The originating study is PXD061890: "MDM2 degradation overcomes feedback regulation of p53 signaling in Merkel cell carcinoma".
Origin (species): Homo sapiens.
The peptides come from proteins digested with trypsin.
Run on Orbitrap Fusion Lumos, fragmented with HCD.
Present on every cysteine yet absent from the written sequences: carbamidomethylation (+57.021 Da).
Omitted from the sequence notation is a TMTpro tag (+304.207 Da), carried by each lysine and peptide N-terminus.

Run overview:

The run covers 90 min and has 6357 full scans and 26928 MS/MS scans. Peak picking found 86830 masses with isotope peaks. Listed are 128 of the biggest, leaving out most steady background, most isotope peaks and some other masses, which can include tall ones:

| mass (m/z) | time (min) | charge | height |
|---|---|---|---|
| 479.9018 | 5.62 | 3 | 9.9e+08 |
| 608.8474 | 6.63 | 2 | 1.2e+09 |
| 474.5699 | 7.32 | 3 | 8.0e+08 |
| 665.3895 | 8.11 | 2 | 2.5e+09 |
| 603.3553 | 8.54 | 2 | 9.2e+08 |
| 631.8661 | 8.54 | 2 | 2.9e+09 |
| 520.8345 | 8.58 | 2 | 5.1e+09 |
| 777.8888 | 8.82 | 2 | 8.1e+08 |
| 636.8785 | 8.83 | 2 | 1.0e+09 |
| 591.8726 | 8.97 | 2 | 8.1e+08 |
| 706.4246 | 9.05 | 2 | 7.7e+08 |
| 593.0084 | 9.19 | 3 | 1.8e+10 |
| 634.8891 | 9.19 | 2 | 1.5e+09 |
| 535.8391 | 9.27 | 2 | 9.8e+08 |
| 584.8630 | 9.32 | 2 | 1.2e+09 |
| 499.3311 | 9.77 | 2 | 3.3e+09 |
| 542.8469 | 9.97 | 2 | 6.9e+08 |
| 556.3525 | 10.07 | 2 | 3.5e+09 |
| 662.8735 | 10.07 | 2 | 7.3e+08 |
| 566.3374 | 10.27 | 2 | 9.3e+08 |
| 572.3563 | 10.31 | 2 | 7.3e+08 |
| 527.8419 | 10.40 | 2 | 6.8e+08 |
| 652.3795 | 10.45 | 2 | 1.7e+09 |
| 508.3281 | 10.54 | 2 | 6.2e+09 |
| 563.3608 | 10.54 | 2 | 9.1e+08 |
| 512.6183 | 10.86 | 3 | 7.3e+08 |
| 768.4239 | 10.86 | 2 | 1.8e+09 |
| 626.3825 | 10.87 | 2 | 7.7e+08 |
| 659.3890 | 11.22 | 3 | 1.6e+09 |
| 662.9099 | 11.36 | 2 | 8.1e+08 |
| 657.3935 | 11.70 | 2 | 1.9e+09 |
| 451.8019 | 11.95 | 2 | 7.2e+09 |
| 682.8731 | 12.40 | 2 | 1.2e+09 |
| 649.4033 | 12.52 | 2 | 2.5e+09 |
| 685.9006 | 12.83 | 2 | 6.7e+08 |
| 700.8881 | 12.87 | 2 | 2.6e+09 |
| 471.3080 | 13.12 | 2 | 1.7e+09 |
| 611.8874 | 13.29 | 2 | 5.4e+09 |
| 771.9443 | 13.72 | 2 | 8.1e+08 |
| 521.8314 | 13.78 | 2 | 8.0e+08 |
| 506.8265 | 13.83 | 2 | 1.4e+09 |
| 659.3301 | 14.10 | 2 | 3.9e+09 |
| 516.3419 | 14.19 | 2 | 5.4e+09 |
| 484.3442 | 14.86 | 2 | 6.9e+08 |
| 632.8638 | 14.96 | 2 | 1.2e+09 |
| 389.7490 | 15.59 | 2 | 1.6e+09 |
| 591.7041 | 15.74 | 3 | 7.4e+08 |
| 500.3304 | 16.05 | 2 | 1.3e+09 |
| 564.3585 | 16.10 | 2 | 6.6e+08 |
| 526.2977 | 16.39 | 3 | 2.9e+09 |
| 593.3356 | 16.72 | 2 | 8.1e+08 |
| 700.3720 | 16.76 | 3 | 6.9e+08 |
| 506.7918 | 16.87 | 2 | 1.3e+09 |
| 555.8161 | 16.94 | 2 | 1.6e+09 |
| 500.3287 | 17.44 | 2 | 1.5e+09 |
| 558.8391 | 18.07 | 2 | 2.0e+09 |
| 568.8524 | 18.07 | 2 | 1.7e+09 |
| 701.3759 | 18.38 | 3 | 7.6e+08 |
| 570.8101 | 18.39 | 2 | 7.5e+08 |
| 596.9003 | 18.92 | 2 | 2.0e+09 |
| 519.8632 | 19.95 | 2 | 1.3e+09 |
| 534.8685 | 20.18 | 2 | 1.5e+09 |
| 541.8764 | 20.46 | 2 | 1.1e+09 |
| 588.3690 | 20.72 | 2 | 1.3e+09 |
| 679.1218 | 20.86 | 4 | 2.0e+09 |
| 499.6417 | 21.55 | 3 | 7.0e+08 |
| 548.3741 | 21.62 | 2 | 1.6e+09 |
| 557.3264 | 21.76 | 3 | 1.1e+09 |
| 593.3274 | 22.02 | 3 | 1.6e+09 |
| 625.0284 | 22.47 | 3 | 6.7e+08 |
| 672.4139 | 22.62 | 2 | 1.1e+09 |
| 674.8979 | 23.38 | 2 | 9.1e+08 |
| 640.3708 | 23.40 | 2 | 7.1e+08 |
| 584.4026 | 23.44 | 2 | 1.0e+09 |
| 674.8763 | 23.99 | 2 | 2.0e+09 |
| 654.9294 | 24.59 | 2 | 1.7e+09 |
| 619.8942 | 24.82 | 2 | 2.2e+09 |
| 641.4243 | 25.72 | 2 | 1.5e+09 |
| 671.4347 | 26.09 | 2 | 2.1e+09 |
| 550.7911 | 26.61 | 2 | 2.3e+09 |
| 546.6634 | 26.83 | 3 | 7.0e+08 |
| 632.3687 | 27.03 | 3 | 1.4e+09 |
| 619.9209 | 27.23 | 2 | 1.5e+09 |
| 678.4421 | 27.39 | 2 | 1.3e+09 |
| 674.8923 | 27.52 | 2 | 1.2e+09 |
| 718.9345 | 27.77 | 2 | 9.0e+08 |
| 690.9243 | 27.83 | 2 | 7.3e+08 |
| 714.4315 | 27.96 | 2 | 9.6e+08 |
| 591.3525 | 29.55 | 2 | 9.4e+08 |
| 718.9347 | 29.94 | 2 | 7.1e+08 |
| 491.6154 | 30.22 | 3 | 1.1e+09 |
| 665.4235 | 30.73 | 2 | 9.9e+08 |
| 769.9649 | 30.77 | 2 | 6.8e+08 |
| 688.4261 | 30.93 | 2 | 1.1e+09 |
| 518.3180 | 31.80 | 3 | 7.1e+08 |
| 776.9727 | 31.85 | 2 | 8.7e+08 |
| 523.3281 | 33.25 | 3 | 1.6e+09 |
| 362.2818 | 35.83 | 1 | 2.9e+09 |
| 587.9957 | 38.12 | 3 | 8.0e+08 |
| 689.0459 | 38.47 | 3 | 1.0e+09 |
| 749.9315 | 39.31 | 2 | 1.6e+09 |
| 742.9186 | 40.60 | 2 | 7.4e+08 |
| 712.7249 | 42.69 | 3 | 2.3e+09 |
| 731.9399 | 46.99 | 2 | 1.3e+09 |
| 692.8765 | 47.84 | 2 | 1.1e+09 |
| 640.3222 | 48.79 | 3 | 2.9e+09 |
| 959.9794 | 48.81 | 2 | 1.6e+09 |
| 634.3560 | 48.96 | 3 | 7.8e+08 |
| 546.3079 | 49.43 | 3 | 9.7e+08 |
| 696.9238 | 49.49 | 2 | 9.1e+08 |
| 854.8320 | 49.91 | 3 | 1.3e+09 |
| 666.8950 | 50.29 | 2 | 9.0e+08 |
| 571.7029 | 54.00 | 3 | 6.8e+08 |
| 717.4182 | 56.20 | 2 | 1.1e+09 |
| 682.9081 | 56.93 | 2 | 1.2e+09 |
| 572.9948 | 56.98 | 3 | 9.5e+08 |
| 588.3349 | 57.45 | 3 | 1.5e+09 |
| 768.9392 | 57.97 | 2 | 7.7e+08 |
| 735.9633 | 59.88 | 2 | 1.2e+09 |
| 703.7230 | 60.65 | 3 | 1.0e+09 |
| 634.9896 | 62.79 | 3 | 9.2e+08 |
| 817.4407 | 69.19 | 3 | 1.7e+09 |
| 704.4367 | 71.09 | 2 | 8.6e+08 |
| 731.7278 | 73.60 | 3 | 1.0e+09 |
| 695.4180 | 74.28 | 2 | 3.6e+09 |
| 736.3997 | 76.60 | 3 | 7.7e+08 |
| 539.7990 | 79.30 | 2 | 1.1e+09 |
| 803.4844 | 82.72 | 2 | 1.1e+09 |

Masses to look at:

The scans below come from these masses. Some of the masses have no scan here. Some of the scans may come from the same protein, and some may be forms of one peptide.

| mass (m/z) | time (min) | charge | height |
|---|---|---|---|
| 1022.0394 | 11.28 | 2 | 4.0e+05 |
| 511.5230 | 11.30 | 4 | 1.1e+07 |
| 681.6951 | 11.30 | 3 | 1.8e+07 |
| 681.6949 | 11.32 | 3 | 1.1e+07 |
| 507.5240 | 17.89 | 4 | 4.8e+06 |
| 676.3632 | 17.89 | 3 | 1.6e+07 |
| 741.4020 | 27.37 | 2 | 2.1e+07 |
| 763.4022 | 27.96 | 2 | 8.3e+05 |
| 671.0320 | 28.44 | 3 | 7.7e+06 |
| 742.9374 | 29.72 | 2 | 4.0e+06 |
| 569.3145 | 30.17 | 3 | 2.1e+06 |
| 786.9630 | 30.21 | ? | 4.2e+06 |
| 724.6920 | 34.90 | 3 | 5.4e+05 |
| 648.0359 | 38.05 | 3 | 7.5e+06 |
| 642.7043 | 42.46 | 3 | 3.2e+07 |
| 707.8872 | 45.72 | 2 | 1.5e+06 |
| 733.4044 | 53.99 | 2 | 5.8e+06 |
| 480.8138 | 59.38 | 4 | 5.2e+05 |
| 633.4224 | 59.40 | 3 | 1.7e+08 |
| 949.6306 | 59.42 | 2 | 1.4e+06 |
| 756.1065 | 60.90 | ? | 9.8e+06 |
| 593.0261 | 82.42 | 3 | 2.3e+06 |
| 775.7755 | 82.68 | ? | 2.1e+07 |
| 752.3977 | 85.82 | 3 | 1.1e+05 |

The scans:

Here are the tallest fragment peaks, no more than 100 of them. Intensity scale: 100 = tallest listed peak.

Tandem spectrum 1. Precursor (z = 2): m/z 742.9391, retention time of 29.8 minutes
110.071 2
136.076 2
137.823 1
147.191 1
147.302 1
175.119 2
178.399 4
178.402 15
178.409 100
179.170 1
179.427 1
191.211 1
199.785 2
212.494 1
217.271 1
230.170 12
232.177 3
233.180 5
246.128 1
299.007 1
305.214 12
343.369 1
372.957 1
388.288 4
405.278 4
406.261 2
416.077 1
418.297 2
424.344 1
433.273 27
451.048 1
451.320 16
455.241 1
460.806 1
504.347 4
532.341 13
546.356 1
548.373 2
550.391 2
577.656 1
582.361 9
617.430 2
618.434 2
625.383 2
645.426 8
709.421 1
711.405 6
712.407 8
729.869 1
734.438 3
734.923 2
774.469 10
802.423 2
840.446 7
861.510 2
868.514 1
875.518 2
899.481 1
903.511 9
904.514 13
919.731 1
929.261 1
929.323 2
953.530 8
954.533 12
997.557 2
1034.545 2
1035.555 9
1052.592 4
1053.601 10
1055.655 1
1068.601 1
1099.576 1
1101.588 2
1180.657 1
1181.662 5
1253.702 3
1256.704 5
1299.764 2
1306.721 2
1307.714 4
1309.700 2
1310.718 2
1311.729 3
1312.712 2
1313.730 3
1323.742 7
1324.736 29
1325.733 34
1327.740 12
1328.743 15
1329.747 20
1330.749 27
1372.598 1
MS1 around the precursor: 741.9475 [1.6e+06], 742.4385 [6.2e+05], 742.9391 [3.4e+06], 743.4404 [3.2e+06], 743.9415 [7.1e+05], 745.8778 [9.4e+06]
Top candidate: QVLEEMK (prob. 0.99)
Source protein: DNA replication complex GINS protein PSF1 (GINS1, Q14691)
Matched peaks:
tag ion: 305.214
a_1: 405.278
b_1: 433.273
y_1: 451.320
a_2: 504.347
b_2: 532.341
y_2: 582.361
a_3: 617.430
b_3: 645.426
y_3: 711.405
b_4: 774.469
y_4: 840.446
a_5: 875.518
b_5: 903.511
y_5: 953.530
b_6: 1034.545
y_6: 1052.592

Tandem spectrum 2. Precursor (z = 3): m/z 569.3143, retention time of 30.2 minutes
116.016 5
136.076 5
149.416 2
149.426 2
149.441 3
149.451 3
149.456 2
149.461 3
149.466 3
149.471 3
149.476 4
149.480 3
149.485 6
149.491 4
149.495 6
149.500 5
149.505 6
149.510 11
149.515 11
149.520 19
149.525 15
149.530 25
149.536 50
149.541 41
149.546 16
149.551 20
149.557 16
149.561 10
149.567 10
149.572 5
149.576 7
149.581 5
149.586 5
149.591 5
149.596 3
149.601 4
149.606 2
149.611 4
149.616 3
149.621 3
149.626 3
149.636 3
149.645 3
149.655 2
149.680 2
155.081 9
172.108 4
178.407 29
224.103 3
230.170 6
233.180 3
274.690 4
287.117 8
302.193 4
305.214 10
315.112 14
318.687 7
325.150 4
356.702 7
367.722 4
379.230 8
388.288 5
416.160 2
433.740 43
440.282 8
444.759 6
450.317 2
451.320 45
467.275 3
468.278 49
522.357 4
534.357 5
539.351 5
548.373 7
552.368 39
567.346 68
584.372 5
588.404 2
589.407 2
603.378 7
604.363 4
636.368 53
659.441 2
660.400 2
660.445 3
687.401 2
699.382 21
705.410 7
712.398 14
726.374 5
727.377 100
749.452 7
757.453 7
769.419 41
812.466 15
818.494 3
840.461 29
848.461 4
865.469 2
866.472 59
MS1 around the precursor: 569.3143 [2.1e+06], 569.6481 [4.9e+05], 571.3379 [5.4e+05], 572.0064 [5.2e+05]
Top candidate: YVCIPGCTK (prob. 0.99)
Source protein: Protein eyes shut homolog (EYS, Q5T1H1)
Matched peaks:
imm. Y: 136.076
int. PG: 155.081
tag ion: 305.214
int. PGC: 315.112
y_3²⁺: 356.702
int. PGCT: 416.160
y_5²⁺: 433.740
a_1: 440.282
y_1: 451.320
b_1: 468.278
y_2-H2O: 534.357
a_2: 539.351
y_2: 552.368
b_2: 567.346
a_3: 699.382
y_3: 712.398
b_3: 727.377
y_4: 769.419
a_4: 812.466
b_4: 840.461
y_5-H2O: 848.461
y_5: 866.472

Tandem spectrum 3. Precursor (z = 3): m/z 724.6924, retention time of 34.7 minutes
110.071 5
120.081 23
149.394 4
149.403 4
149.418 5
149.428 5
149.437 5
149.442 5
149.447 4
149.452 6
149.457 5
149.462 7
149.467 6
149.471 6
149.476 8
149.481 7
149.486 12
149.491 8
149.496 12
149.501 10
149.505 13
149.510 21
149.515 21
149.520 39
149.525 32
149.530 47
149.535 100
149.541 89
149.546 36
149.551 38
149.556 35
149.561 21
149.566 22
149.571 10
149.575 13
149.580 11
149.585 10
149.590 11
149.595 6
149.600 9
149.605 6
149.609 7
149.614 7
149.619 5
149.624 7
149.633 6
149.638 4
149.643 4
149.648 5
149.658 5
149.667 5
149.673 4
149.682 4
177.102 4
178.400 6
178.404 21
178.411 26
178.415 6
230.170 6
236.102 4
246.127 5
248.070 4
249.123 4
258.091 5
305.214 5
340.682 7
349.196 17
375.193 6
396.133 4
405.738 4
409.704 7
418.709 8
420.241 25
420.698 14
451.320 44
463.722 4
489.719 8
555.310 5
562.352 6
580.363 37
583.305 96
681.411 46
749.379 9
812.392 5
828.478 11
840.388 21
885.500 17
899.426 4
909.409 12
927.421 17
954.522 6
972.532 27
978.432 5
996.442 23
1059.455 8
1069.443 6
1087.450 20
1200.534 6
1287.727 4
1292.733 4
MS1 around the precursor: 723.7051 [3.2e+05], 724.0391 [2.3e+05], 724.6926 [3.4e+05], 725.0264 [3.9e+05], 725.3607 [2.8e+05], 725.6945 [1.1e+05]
Top candidate: DYPCSCISGFTEK (prob. 0.99)
Source protein: Protein eyes shut homolog (EYS, Q5T1H1)
Matched peaks:
imm. F: 120.081
tag ion: 305.214
y_4-H2O²⁺: 405.738
b_1: 420.241
y_1: 451.320
a_2: 555.310
y_2-H2O: 562.352
y_2: 580.363
b_2: 583.305
y_3: 681.411
a_4: 812.392
y_4: 828.478
b_4: 840.388
y_5: 885.500
a_5: 899.426
b_5-H2O: 909.409
b_5: 927.421
y_6-H2O: 954.522
y_6: 972.532
a_6: 1059.455
b_6-H2O: 1069.443
b_6: 1087.450
b_7: 1200.534

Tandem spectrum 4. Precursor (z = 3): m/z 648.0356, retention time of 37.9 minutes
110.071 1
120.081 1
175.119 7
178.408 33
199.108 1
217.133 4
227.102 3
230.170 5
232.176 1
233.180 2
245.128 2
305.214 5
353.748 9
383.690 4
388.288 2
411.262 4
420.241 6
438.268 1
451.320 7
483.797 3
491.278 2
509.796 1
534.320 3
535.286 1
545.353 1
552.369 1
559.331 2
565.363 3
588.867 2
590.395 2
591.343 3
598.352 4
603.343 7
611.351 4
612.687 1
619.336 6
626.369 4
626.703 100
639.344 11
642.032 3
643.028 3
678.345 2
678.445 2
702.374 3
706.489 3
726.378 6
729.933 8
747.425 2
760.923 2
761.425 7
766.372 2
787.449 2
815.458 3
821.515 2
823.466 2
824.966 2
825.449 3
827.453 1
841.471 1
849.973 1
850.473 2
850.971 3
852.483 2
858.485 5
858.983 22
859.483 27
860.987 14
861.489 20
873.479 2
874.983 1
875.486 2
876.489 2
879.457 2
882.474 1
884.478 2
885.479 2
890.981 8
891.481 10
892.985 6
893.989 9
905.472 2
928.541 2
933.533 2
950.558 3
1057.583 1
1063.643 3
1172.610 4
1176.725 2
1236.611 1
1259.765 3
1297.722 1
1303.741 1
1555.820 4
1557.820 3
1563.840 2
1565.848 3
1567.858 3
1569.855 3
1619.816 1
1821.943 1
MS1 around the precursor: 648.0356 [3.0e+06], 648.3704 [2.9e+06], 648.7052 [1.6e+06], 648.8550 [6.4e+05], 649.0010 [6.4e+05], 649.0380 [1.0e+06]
Top candidate: DAQM(ox)LIEDVKR (prob. 0.90)
Source protein: Transcription elongation factor SPT6 (SUPT6H, Q7KZ85)
Matched peaks:
y_1: 175.119
tag ion: 305.214
y_3²⁺: 353.748
y_4²⁺: 411.262
b_1: 420.241
b_2: 491.278
y_7²⁺: 588.867
y_2-NH3: 590.395
a_3: 591.343
b_3: 619.336
parent-CH4SO³⁺: 626.703
parent-H2O³⁺: 642.032
b_4-CH4SO: 702.374
y_3: 706.489
b_4: 766.372
b_5-CH4SO: 815.458
y_4: 821.515
b_10-H2O²⁺: 875.486
b_5: 879.457
b_6-CH4SO: 928.541
y_5-NH3: 933.533
y_5: 950.558
b_7-CH4SO: 1057.583
y_6: 1063.643
b_8-CH4SO: 1172.610
y_7: 1176.725
b_8: 1236.611
y_8-CH4SO: 1259.765

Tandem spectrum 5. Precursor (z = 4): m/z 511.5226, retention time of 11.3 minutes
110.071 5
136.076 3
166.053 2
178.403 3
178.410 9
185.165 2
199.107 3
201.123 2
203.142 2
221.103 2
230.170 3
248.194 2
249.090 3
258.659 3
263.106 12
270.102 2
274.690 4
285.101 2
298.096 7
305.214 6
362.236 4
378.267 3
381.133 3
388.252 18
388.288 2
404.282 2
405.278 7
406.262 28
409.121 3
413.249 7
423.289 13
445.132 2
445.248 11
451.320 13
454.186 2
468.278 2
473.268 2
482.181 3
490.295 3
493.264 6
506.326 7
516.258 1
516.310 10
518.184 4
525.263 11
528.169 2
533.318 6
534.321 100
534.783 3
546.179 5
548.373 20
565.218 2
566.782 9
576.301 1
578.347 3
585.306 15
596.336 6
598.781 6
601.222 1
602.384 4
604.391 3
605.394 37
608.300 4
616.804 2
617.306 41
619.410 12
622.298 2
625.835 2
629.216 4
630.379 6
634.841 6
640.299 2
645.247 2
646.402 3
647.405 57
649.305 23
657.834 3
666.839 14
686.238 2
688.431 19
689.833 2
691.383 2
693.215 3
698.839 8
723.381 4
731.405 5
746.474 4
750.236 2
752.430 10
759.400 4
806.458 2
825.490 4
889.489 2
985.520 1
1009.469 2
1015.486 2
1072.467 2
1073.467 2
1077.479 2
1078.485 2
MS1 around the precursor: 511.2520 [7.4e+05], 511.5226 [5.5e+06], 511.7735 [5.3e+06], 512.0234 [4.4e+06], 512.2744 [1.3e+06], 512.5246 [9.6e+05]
Top candidate: TQLVTM(ox)CHM(ox)GPK (prob. 0.99)
Source protein: Transcription elongation factor SPT6 (SUPT6H, Q7KZ85)
Matched peaks:
imm. H: 110.071
int. VT: 201.123
int. TM(ox): 249.090
int. CH-CO: 270.102
y_2²⁺: 274.690
int. HM(ox): 285.101
int. CH: 298.096
tag ion: 305.214
a_1: 378.267
b_1: 406.262
int. TM(ox)C: 409.121
y_5-CH4SO²⁺: 413.249
int. M(ox)CH: 445.132
y_5²⁺: 445.248
y_1: 451.320
y_6-CH4SO²⁺: 493.264
a_2: 506.326
b_2-H2O: 516.310
y_6²⁺: 525.263
b_2: 534.321
int. TM(ox)CH: 546.179
y_2: 548.373
y_7-CH4SO²⁺: 566.782
y_7²⁺: 598.781
y_3: 605.394
y_8-CH4SO²⁺: 617.306
a_3: 619.410
b_3-NH3: 630.379
y_8-H2O²⁺: 640.299
b_3: 647.405
y_8²⁺: 649.305
y_9-CH4SO²⁺: 666.839
y_4-CH4SO: 688.431
y_9-H2O²⁺: 689.833
y_9²⁺: 698.839
b_4: 746.474
y_4: 752.430
y_5-CH4SO: 825.490
y_5: 889.489
y_6-CH4SO: 985.520

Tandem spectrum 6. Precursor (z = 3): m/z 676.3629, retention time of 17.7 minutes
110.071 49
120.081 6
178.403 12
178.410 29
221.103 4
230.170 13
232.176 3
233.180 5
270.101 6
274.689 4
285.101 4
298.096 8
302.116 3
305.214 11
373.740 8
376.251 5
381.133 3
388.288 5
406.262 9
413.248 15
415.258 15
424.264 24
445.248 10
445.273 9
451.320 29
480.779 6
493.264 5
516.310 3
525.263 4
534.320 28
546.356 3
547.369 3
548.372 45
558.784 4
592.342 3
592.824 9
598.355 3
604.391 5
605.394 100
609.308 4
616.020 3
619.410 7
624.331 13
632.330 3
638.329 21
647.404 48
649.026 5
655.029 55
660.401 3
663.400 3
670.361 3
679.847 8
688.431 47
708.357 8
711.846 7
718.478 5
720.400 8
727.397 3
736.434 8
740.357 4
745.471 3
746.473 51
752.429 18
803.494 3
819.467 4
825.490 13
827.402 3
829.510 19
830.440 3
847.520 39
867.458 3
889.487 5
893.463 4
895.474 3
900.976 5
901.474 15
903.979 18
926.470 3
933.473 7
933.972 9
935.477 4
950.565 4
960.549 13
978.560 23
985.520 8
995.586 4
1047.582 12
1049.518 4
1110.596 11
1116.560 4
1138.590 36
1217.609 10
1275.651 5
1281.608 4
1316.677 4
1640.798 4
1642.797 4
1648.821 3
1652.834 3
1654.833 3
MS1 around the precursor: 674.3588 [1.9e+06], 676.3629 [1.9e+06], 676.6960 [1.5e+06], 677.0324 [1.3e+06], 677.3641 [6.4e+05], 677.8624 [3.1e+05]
Against scan 5, this peptide measures about 15.99 Da lighter. Shared peaks include that scan's y_1, y_2, y_2²⁺, y_3, y_4, y_5, y_5²⁺ and y_6²⁺.
Top candidate: TQLVTMCHM(ox)GPK (prob. 0.99)
Source protein: Transcription elongation factor SPT6 (SUPT6H, Q7KZ85)
Matched peaks:
imm. H: 110.071
int. CH-CO: 270.101
y_2²⁺: 274.689
int. HM(ox): 285.101
int. CH: 298.096
int. M(ox)GP: 302.116
tag ion: 305.214
b_1: 406.262
y_5-CH4SO²⁺: 413.248
y_5²⁺: 445.248
y_1: 451.320
y_6-CH4SO²⁺: 493.264
b_2-H2O: 516.310
y_6²⁺: 525.263
b_2: 534.320
y_2: 548.372
y_3: 605.394
a_3: 619.410
b_8²⁺: 638.329
b_3: 647.404
parent-CH4SO³⁺: 655.029
parent-H2O³⁺: 670.361
y_4-CH4SO: 688.431
b_9²⁺: 711.846
a_4: 718.478
b_10²⁺: 740.357
b_4: 746.473
y_4: 752.429
y_5-CH4SO: 825.490
b_5-H2O: 829.510
b_5: 847.520
y_5: 889.487
a_6: 950.565
b_6-H2O: 960.549
b_6: 978.560
y_6-CH4SO: 985.520
y_6: 1049.518
a_7: 1110.596
y_7-CH4SO: 1116.560
b_7: 1138.590
y_8-CH4SO: 1217.609
b_8: 1275.651
y_8: 1281.608
y_9-CH4SO: 1316.677

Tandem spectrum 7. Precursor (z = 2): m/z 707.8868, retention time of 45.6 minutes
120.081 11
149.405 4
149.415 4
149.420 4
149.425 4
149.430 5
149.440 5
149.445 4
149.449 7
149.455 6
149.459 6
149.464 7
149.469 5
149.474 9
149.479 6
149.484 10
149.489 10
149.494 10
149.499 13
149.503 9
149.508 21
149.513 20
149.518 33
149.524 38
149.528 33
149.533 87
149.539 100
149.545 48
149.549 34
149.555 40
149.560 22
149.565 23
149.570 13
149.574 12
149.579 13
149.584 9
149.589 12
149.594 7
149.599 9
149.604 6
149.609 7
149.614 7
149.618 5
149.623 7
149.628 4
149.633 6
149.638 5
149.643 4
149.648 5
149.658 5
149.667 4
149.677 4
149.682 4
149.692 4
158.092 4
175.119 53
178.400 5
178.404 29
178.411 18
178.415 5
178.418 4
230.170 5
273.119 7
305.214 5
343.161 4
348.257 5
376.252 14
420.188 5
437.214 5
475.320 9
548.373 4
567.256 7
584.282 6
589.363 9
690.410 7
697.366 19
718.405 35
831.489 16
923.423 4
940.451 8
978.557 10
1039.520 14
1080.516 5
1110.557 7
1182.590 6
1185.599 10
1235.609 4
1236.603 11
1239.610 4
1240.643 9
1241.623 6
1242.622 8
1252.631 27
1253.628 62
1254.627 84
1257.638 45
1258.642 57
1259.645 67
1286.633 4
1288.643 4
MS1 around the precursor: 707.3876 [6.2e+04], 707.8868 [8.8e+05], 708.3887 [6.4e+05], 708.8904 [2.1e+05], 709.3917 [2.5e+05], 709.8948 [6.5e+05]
Top candidate: AVNEIFFDR (prob. 0.99)
Source protein: DNA replication licensing factor MCM4 (MCM4, P33991)
Matched peaks:
imm. F: 120.081
y_1-NH3: 158.092
y_1: 175.119
y_2-NH3: 273.119
tag ion: 305.214
a_1: 348.257
b_1: 376.252
y_3-NH3: 420.188
y_3: 437.214
b_2: 475.320
y_4-NH3: 567.256
y_4: 584.282
b_3: 589.363
a_4: 690.410
y_5: 697.366
b_4: 718.405
b_5: 831.489
y_7-NH3: 923.423
y_7: 940.451
b_6: 978.557
y_8: 1039.520
b_8: 1240.643

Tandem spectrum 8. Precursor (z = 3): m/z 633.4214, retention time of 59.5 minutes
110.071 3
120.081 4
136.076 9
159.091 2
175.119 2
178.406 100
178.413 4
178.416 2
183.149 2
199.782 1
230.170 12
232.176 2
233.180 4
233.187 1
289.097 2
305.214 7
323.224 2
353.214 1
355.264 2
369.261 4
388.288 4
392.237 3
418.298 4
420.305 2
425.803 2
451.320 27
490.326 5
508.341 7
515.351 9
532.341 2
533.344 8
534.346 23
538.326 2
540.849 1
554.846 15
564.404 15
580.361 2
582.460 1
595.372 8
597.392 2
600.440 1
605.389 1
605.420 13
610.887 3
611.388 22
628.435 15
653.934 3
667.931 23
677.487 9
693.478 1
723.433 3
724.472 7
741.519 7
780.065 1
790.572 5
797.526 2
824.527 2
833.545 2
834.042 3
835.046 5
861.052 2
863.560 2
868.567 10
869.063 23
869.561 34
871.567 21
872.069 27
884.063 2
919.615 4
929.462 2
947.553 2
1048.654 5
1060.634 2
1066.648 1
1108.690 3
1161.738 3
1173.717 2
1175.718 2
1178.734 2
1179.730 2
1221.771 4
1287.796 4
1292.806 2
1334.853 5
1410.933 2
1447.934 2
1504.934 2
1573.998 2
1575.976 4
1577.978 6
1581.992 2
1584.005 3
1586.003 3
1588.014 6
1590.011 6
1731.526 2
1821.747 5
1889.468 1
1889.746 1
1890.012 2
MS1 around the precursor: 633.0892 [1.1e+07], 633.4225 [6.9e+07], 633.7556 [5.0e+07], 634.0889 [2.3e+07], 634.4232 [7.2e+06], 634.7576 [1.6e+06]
Top candidate: KLEELLIK (prob. 0.99)
Source protein: Transcription elongation factor SPT6 (SUPT6H, Q7KZ85)
Matched peaks:
tag ion: 305.214
b_1²⁺: 369.261
b_2²⁺: 425.803
y_1: 451.320
b_3²⁺: 490.326
b_4²⁺: 554.846
y_2: 564.404
b_5²⁺: 611.388
b_6²⁺: 667.931
y_3: 677.487
b_7²⁺: 724.472
y_4: 790.572
y_5: 919.615
y_6: 1048.654
b_4: 1108.690
y_7: 1161.738
b_5: 1221.771
b_6: 1334.853
b_7: 1447.934

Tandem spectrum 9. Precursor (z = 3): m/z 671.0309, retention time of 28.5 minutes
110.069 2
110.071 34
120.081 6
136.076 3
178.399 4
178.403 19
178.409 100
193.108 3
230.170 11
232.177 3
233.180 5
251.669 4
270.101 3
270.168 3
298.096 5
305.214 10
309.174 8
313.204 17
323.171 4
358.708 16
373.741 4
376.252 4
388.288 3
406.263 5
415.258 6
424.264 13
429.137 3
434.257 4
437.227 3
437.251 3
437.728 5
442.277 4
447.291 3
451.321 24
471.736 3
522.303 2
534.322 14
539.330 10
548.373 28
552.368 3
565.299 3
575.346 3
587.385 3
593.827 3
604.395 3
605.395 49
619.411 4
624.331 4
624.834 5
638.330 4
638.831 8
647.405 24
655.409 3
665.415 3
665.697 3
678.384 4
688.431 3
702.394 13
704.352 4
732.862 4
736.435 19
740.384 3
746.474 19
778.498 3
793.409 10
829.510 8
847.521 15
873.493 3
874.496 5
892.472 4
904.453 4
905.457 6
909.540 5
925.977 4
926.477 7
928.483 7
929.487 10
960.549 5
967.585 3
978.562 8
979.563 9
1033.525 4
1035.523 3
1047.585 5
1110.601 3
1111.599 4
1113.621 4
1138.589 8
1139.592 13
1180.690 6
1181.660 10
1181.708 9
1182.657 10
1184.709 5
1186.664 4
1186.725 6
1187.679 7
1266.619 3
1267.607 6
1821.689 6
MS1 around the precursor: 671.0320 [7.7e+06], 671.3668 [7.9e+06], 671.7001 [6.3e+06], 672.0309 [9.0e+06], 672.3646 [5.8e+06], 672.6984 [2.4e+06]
Relative to scan 6, this peptide measures about 16.00 Da lighter. Recurring here: that scan's b_4, b_5, b_6, b_7, b_8²⁺, y_1, y_2 and y_3. Shifted by that mass, divided by the ion's charge: that scan's y_4 to 736.435, y_5 to 873.493, y_5²⁺ to 437.251, y_6 to 1033.525.
Top candidate: TQLVTMCHMGPK (prob. 0.99)
Source protein: Transcription elongation factor SPT6 (SUPT6H, Q7KZ85)
Matched peaks:
imm. H: 110.071
tag ion: 305.214
b_1: 406.263
int. MCH: 429.137
y_5²⁺: 437.251
y_1: 451.321
b_2: 534.322
y_2: 548.373
y_3-H2O: 587.385
y_3: 605.395
a_3: 619.411
b_8²⁺: 638.330
b_3: 647.405
y_4: 736.435
b_4: 746.474
b_5-H2O: 829.510
b_5: 847.521
y_5: 873.493
b_6-H2O: 960.549
b_6: 978.562
b_6 13C: 979.563
y_6: 1033.525
a_7: 1110.601
b_7: 1138.589

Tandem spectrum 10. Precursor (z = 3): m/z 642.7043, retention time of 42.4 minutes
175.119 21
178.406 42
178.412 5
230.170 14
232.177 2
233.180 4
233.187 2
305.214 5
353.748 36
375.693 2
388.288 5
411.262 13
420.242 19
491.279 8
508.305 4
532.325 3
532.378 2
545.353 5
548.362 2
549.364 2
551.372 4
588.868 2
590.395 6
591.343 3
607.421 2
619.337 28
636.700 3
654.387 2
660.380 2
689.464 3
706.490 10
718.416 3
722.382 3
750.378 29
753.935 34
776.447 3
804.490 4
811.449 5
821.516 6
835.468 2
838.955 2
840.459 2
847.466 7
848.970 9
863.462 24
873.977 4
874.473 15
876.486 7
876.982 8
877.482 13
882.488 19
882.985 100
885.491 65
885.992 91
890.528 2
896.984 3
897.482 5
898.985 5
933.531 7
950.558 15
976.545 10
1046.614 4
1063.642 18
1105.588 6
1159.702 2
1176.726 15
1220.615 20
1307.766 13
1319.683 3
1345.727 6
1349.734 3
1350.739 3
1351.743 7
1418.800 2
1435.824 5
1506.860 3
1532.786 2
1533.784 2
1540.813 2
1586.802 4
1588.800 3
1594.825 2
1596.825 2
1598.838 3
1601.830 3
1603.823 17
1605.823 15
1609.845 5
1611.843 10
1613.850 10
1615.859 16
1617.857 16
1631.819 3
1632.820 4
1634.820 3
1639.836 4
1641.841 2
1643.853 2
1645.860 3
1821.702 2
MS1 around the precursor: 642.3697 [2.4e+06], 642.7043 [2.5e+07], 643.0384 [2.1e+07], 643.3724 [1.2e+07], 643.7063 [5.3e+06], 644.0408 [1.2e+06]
Against scan 4, the neutral mass is about 15.99 Da lighter. The peaks in common include scan 4's y_3, y_3²⁺, y_4, y_4²⁺, y_5, y_6, y_7 and y_7²⁺. Moved by the same mass: that scan's b_4 to 750.378, b_5 to 863.462, b_8 to 1220.615.
Top candidate: DAQMLIEDVKR (prob. 0.99)
Source protein: Transcription elongation factor SPT6 (SUPT6H, Q7KZ85)
Matched peaks:
y_1: 175.119
tag ion: 305.214
y_3²⁺: 353.748
y_4²⁺: 411.262
b_1: 420.242
b_2: 491.279
y_6²⁺: 532.325
y_7²⁺: 588.868
y_2-NH3: 590.395
a_3: 591.343
y_2: 607.421
b_3: 619.337
parent-H2O³⁺: 636.700
y_8²⁺: 654.387
y_3-NH3: 689.464
y_3: 706.490
y_9²⁺: 718.416
a_4: 722.382
b_4: 750.378
y_10²⁺: 753.935
int. EDVK: 776.447
y_4-NH3: 804.490
y_4: 821.516
a_5: 835.468
b_5: 863.462
y_5-NH3: 933.531
y_5: 950.558
b_6: 976.545
y_6-NH3: 1046.614
y_6: 1063.642
b_7: 1105.588
y_7-NH3: 1159.702
y_7: 1176.726
b_8: 1220.615
y_8: 1307.766
b_9: 1319.683
y_9-NH3: 1418.800
y_9: 1435.824
y_10: 1506.860

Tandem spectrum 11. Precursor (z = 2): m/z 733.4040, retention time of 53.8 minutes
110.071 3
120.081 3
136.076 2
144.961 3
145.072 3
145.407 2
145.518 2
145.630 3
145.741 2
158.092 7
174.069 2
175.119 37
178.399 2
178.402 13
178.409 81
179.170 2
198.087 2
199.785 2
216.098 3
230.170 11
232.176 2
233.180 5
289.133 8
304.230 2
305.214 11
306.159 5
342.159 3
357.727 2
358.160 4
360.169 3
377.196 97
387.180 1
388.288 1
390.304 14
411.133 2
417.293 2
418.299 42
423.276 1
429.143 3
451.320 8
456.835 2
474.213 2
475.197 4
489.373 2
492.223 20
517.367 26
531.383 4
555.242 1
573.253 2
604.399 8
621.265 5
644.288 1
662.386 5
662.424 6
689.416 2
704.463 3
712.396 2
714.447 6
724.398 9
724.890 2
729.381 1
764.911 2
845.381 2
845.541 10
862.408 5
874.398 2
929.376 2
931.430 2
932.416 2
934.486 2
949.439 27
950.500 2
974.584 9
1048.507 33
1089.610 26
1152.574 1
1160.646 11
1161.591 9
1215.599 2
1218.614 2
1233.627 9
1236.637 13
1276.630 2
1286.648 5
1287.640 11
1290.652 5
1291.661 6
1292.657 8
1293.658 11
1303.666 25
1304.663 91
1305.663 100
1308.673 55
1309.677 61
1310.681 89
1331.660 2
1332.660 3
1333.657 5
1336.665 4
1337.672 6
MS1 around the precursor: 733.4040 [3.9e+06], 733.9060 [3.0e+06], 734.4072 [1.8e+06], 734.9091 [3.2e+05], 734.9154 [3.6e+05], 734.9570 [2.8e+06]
Top candidate: LVSQIEDAMR (prob. 0.99)
Source protein: Mediator of RNA polymerase II transcription subunit 15 (MED15, Q96RN5)
Matched peaks:
y_1-NH3: 158.092
y_1: 175.119
y_2-NH3: 289.133
tag ion: 305.214
y_2: 306.159
int. IED: 358.160
y_3-NH3: 360.169
y_3: 377.196
a_1: 390.304
b_1: 418.299
y_4-H2O: 474.213
y_4-NH3: 475.197
a_2: 489.373
y_4: 492.223
b_2: 517.367
b_3: 604.399
y_5: 621.265
b_4-H2O: 714.447
parent-H2O²⁺: 724.398
parent-NH3²⁺: 724.890
y_7-NH3: 845.381
b_5: 845.541
y_7: 862.408
y_8-H2O: 931.430
y_8-NH3: 932.416
y_8: 949.439
b_6: 974.584
y_9: 1048.507
b_7: 1089.610
b_8: 1160.646

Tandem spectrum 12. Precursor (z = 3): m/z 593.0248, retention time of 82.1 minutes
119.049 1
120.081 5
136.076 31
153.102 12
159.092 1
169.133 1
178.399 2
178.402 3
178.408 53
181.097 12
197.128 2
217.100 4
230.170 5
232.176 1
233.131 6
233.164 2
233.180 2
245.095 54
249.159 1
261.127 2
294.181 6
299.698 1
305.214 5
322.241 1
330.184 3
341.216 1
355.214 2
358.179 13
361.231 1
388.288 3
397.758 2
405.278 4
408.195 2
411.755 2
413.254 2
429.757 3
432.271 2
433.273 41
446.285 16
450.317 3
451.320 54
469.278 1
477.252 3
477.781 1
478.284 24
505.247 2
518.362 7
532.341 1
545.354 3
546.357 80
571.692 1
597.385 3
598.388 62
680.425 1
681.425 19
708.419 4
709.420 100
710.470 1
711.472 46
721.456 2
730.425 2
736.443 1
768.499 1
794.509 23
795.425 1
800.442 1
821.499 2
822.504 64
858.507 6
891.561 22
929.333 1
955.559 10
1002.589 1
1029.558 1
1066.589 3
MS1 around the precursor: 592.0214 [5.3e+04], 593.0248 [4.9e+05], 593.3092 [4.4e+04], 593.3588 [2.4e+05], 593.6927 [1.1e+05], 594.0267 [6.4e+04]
Top candidate: QLYLPM(ox)LFK (prob. 0.99)
Source protein: Exportin-1 (XPO1, O14980)
Matched peaks:
imm. F: 120.081
imm. Y: 136.076
int. PM(ox)-CO: 217.100
int. M(ox)L-CO: 233.131
int. PM(ox): 245.095
int. M(ox)L: 261.127
y_2²⁺: 299.698
tag ion: 305.214
int. LPM(ox): 358.179
y_4-CH4SO²⁺: 397.758
a_1: 405.278
int. M(ox)LF: 408.195
y_4²⁺: 429.757
b_1: 433.273
y_5-CH4SO²⁺: 446.285
y_1: 451.320
y_5²⁺: 478.284
int. PM(ox)LF: 505.247
a_2: 518.362
b_2: 546.357
parent-CH4SO³⁺: 571.692
y_2: 598.388
a_3: 681.425
b_3: 709.420
y_3: 711.472
a_4: 794.509
b_4: 822.504
y_4: 858.507
y_5-CH4SO: 891.561
y_5: 955.559
b_6-CH4SO: 1002.589
b_6: 1066.589

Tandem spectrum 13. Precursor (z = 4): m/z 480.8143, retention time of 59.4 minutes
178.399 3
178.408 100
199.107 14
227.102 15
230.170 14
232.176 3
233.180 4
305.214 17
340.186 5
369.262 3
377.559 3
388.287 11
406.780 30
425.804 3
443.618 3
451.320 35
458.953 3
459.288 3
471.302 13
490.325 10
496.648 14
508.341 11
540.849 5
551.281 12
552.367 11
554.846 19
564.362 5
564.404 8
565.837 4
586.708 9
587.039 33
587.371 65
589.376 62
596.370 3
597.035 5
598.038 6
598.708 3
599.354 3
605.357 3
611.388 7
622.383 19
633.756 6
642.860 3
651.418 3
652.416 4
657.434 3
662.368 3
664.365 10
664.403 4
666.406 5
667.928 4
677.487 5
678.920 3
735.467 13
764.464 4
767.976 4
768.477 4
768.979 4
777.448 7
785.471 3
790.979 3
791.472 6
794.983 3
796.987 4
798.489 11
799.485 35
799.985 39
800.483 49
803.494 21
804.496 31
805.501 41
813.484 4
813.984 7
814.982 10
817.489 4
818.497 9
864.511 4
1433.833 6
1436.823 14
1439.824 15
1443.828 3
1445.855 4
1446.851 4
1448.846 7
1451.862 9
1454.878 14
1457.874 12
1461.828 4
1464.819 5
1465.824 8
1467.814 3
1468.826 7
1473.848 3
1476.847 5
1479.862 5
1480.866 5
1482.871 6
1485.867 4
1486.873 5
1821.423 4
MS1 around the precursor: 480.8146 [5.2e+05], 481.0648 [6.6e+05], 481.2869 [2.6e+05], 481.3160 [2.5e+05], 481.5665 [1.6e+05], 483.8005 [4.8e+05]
Top candidate: KLEELLIK, carrying a sodium ion in place of a proton (+21.982 Da) at an undetermined site (prob. 0.40) / another sequence or form (prob. 0.60)
Source protein: Transcription elongation factor SPT6 (SUPT6H, Q7KZ85), if the peptide is right
Matched peaks:
tag ion: 305.214
b_1²⁺: 369.262
b_2²⁺: 425.804
y_1: 451.320
y_5²⁺: 471.302
b_3²⁺: 490.325
y_2: 564.404
b_4²⁺: 565.837
b_5²⁺: 622.383
y_3: 677.487
b_6²⁺: 678.920
b_7²⁺: 735.467

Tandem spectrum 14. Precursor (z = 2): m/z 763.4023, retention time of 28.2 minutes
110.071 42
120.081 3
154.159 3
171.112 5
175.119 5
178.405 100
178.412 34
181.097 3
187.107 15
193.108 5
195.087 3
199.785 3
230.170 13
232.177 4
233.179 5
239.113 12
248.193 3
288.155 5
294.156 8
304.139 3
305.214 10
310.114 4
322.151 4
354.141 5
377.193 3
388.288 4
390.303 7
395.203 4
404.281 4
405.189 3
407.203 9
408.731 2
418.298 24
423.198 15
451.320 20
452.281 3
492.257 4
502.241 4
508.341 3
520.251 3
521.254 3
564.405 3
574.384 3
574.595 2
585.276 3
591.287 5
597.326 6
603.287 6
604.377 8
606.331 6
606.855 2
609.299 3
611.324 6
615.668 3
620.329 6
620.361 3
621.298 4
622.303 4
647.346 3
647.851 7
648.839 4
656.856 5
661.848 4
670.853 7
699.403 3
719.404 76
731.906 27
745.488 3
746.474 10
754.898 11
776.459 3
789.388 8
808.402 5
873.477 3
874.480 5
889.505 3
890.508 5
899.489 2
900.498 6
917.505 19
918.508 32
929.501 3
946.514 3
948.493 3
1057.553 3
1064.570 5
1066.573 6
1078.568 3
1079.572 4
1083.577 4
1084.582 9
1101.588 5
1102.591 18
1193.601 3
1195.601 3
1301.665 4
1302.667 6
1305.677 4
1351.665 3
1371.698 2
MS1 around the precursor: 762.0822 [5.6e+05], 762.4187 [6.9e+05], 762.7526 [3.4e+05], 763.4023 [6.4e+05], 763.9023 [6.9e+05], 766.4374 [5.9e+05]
Top candidate: not identified

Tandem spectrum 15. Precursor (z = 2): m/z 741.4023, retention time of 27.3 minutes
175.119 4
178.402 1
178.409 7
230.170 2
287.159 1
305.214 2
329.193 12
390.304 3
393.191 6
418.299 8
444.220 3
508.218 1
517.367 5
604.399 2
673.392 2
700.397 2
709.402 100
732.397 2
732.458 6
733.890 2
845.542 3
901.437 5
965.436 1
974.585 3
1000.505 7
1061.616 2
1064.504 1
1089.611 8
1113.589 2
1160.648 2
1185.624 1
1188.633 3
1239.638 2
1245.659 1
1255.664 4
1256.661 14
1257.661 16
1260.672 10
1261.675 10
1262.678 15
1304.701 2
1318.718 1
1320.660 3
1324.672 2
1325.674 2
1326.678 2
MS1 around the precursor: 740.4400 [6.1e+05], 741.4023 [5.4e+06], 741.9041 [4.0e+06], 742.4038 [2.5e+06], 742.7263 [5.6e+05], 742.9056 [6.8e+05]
Against scan 11, the neutral mass is about 16.00 Da heavier. The peaks in common include that scan's b_1, b_2, b_3, b_5, b_6, b_7, b_8 and y_1. Shifted by that mass: scan 11's y_3 to 393.191, y_4 to 508.218, y_8 to 965.436, y_9 to 1064.504.
Top candidate: LVSQIEDAM(ox)R (prob. 0.99)
Source protein: Mediator of RNA polymerase II transcription subunit 15 (MED15, Q96RN5)
Matched peaks:
y_1: 175.119
tag ion: 305.214
y_3-CH4SO: 329.193
a_1: 390.304
y_3: 393.191
b_1: 418.299
y_4-CH4SO: 444.220
y_4: 508.218
b_2: 517.367
b_3: 604.399
parent-CH4SO²⁺: 709.402
parent-H2O²⁺: 732.397
b_4: 732.458
b_5: 845.542
y_8-CH4SO: 901.437
y_8: 965.436
b_6: 974.585
y_9-CH4SO: 1000.505
a_7: 1061.616
y_9: 1064.504
b_7: 1089.611
b_8: 1160.648

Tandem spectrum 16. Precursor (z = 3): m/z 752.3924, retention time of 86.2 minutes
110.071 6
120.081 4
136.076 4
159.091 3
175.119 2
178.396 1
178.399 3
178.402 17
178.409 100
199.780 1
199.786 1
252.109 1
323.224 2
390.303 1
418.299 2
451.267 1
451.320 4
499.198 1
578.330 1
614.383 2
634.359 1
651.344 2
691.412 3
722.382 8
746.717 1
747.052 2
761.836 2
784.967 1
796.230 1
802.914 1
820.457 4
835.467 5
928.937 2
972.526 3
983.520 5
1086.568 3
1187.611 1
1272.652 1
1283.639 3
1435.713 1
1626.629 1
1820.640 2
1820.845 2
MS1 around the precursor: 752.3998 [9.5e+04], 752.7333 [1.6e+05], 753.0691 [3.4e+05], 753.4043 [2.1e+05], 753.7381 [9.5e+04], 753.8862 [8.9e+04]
Top candidate: ICLEYWNHLAAELYR (prob. 0.99)
Source protein: Exportin-1 (XPO1, O14980)
Matched peaks:
imm. H: 110.071
imm. Y: 136.076
imm. W: 159.091
y_1: 175.119
a_1: 390.303
b_1: 418.299
y_3: 451.267
b_2: 578.330
y_5: 651.344
b_3: 691.412
y_6: 722.382
parent-NH3³⁺: 746.717
parent-NH3³⁺ 13C: 747.052
b_10²⁺: 802.914
b_4: 820.457
y_7: 835.467
y_8: 972.526
b_5: 983.520
y_9: 1086.568
y_10: 1272.652
b_7: 1283.639
y_11: 1435.713
y_14-NH3: 1820.845

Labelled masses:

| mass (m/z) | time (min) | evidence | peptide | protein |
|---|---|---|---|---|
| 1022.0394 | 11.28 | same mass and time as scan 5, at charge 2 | TQLVTM(ox)CHM(ox)GPK | SUPT6H |
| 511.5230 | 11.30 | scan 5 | TQLVTM(ox)CHM(ox)GPK | SUPT6H |
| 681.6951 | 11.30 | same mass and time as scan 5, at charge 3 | TQLVTM(ox)CHM(ox)GPK | SUPT6H |
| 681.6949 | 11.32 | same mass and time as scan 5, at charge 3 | TQLVTM(ox)CHM(ox)GPK | SUPT6H |
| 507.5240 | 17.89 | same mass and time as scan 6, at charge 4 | TQLVTMCHM(ox)GPK | SUPT6H |
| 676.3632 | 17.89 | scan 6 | TQLVTMCHM(ox)GPK | SUPT6H |
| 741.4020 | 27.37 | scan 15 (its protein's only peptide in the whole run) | LVSQIEDAM(ox)R | MED15 (rests on one peptide) |
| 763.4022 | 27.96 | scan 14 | unassigned | - |
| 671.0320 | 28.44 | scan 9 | TQLVTMCHMGPK | SUPT6H |
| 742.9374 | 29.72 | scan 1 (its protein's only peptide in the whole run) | QVLEEMK | GINS1 (rests on one peptide) |
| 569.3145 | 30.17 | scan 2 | YVCIPGCTK | EYS |
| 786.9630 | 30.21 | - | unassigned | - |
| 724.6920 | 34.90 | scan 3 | DYPCSCISGFTEK | EYS |
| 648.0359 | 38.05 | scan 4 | DAQM(ox)LIEDVKR | SUPT6H |
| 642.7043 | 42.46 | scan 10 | DAQMLIEDVKR | SUPT6H |
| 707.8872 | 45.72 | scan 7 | AVNEIFFDR | MCM4 |
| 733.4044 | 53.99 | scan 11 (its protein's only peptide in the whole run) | LVSQIEDAMR | MED15 (rests on one peptide) |
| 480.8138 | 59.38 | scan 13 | KLEELLIK with a sodium ion in place of a proton (+21.982 Da) (unlocalised) (only a guess) | SUPT6H, if the peptide is right |
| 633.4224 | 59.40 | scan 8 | KLEELLIK | SUPT6H |
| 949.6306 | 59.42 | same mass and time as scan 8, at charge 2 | KLEELLIK | SUPT6H |
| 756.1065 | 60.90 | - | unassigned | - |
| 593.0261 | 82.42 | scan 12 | QLYLPM(ox)LFK | XPO1 |
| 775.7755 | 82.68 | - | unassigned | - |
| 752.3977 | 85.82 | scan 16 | ICLEYWNHLAAELYR | XPO1 |

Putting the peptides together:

- Scans 2 and 3: 2 peptides of Protein eyes shut homolog (EYS, Q5T1H1). These scans cover residues 391-403 and 434-442 of its 3165 residues.
- Scans 4, 5, 6, 8, 9 and 10: 3 peptides of Transcription elongation factor SPT6 (SUPT6H, Q7KZ85). These scans cover residues 856-866, 1015-1026 and 1442-1449 of its 1726 residues. Scan 13 may belong here too.
- Scans 12 and 16: 2 peptides of Exportin-1 (XPO1, O14980). These scans cover residues 368-382 and 407-415 of its 1071 residues.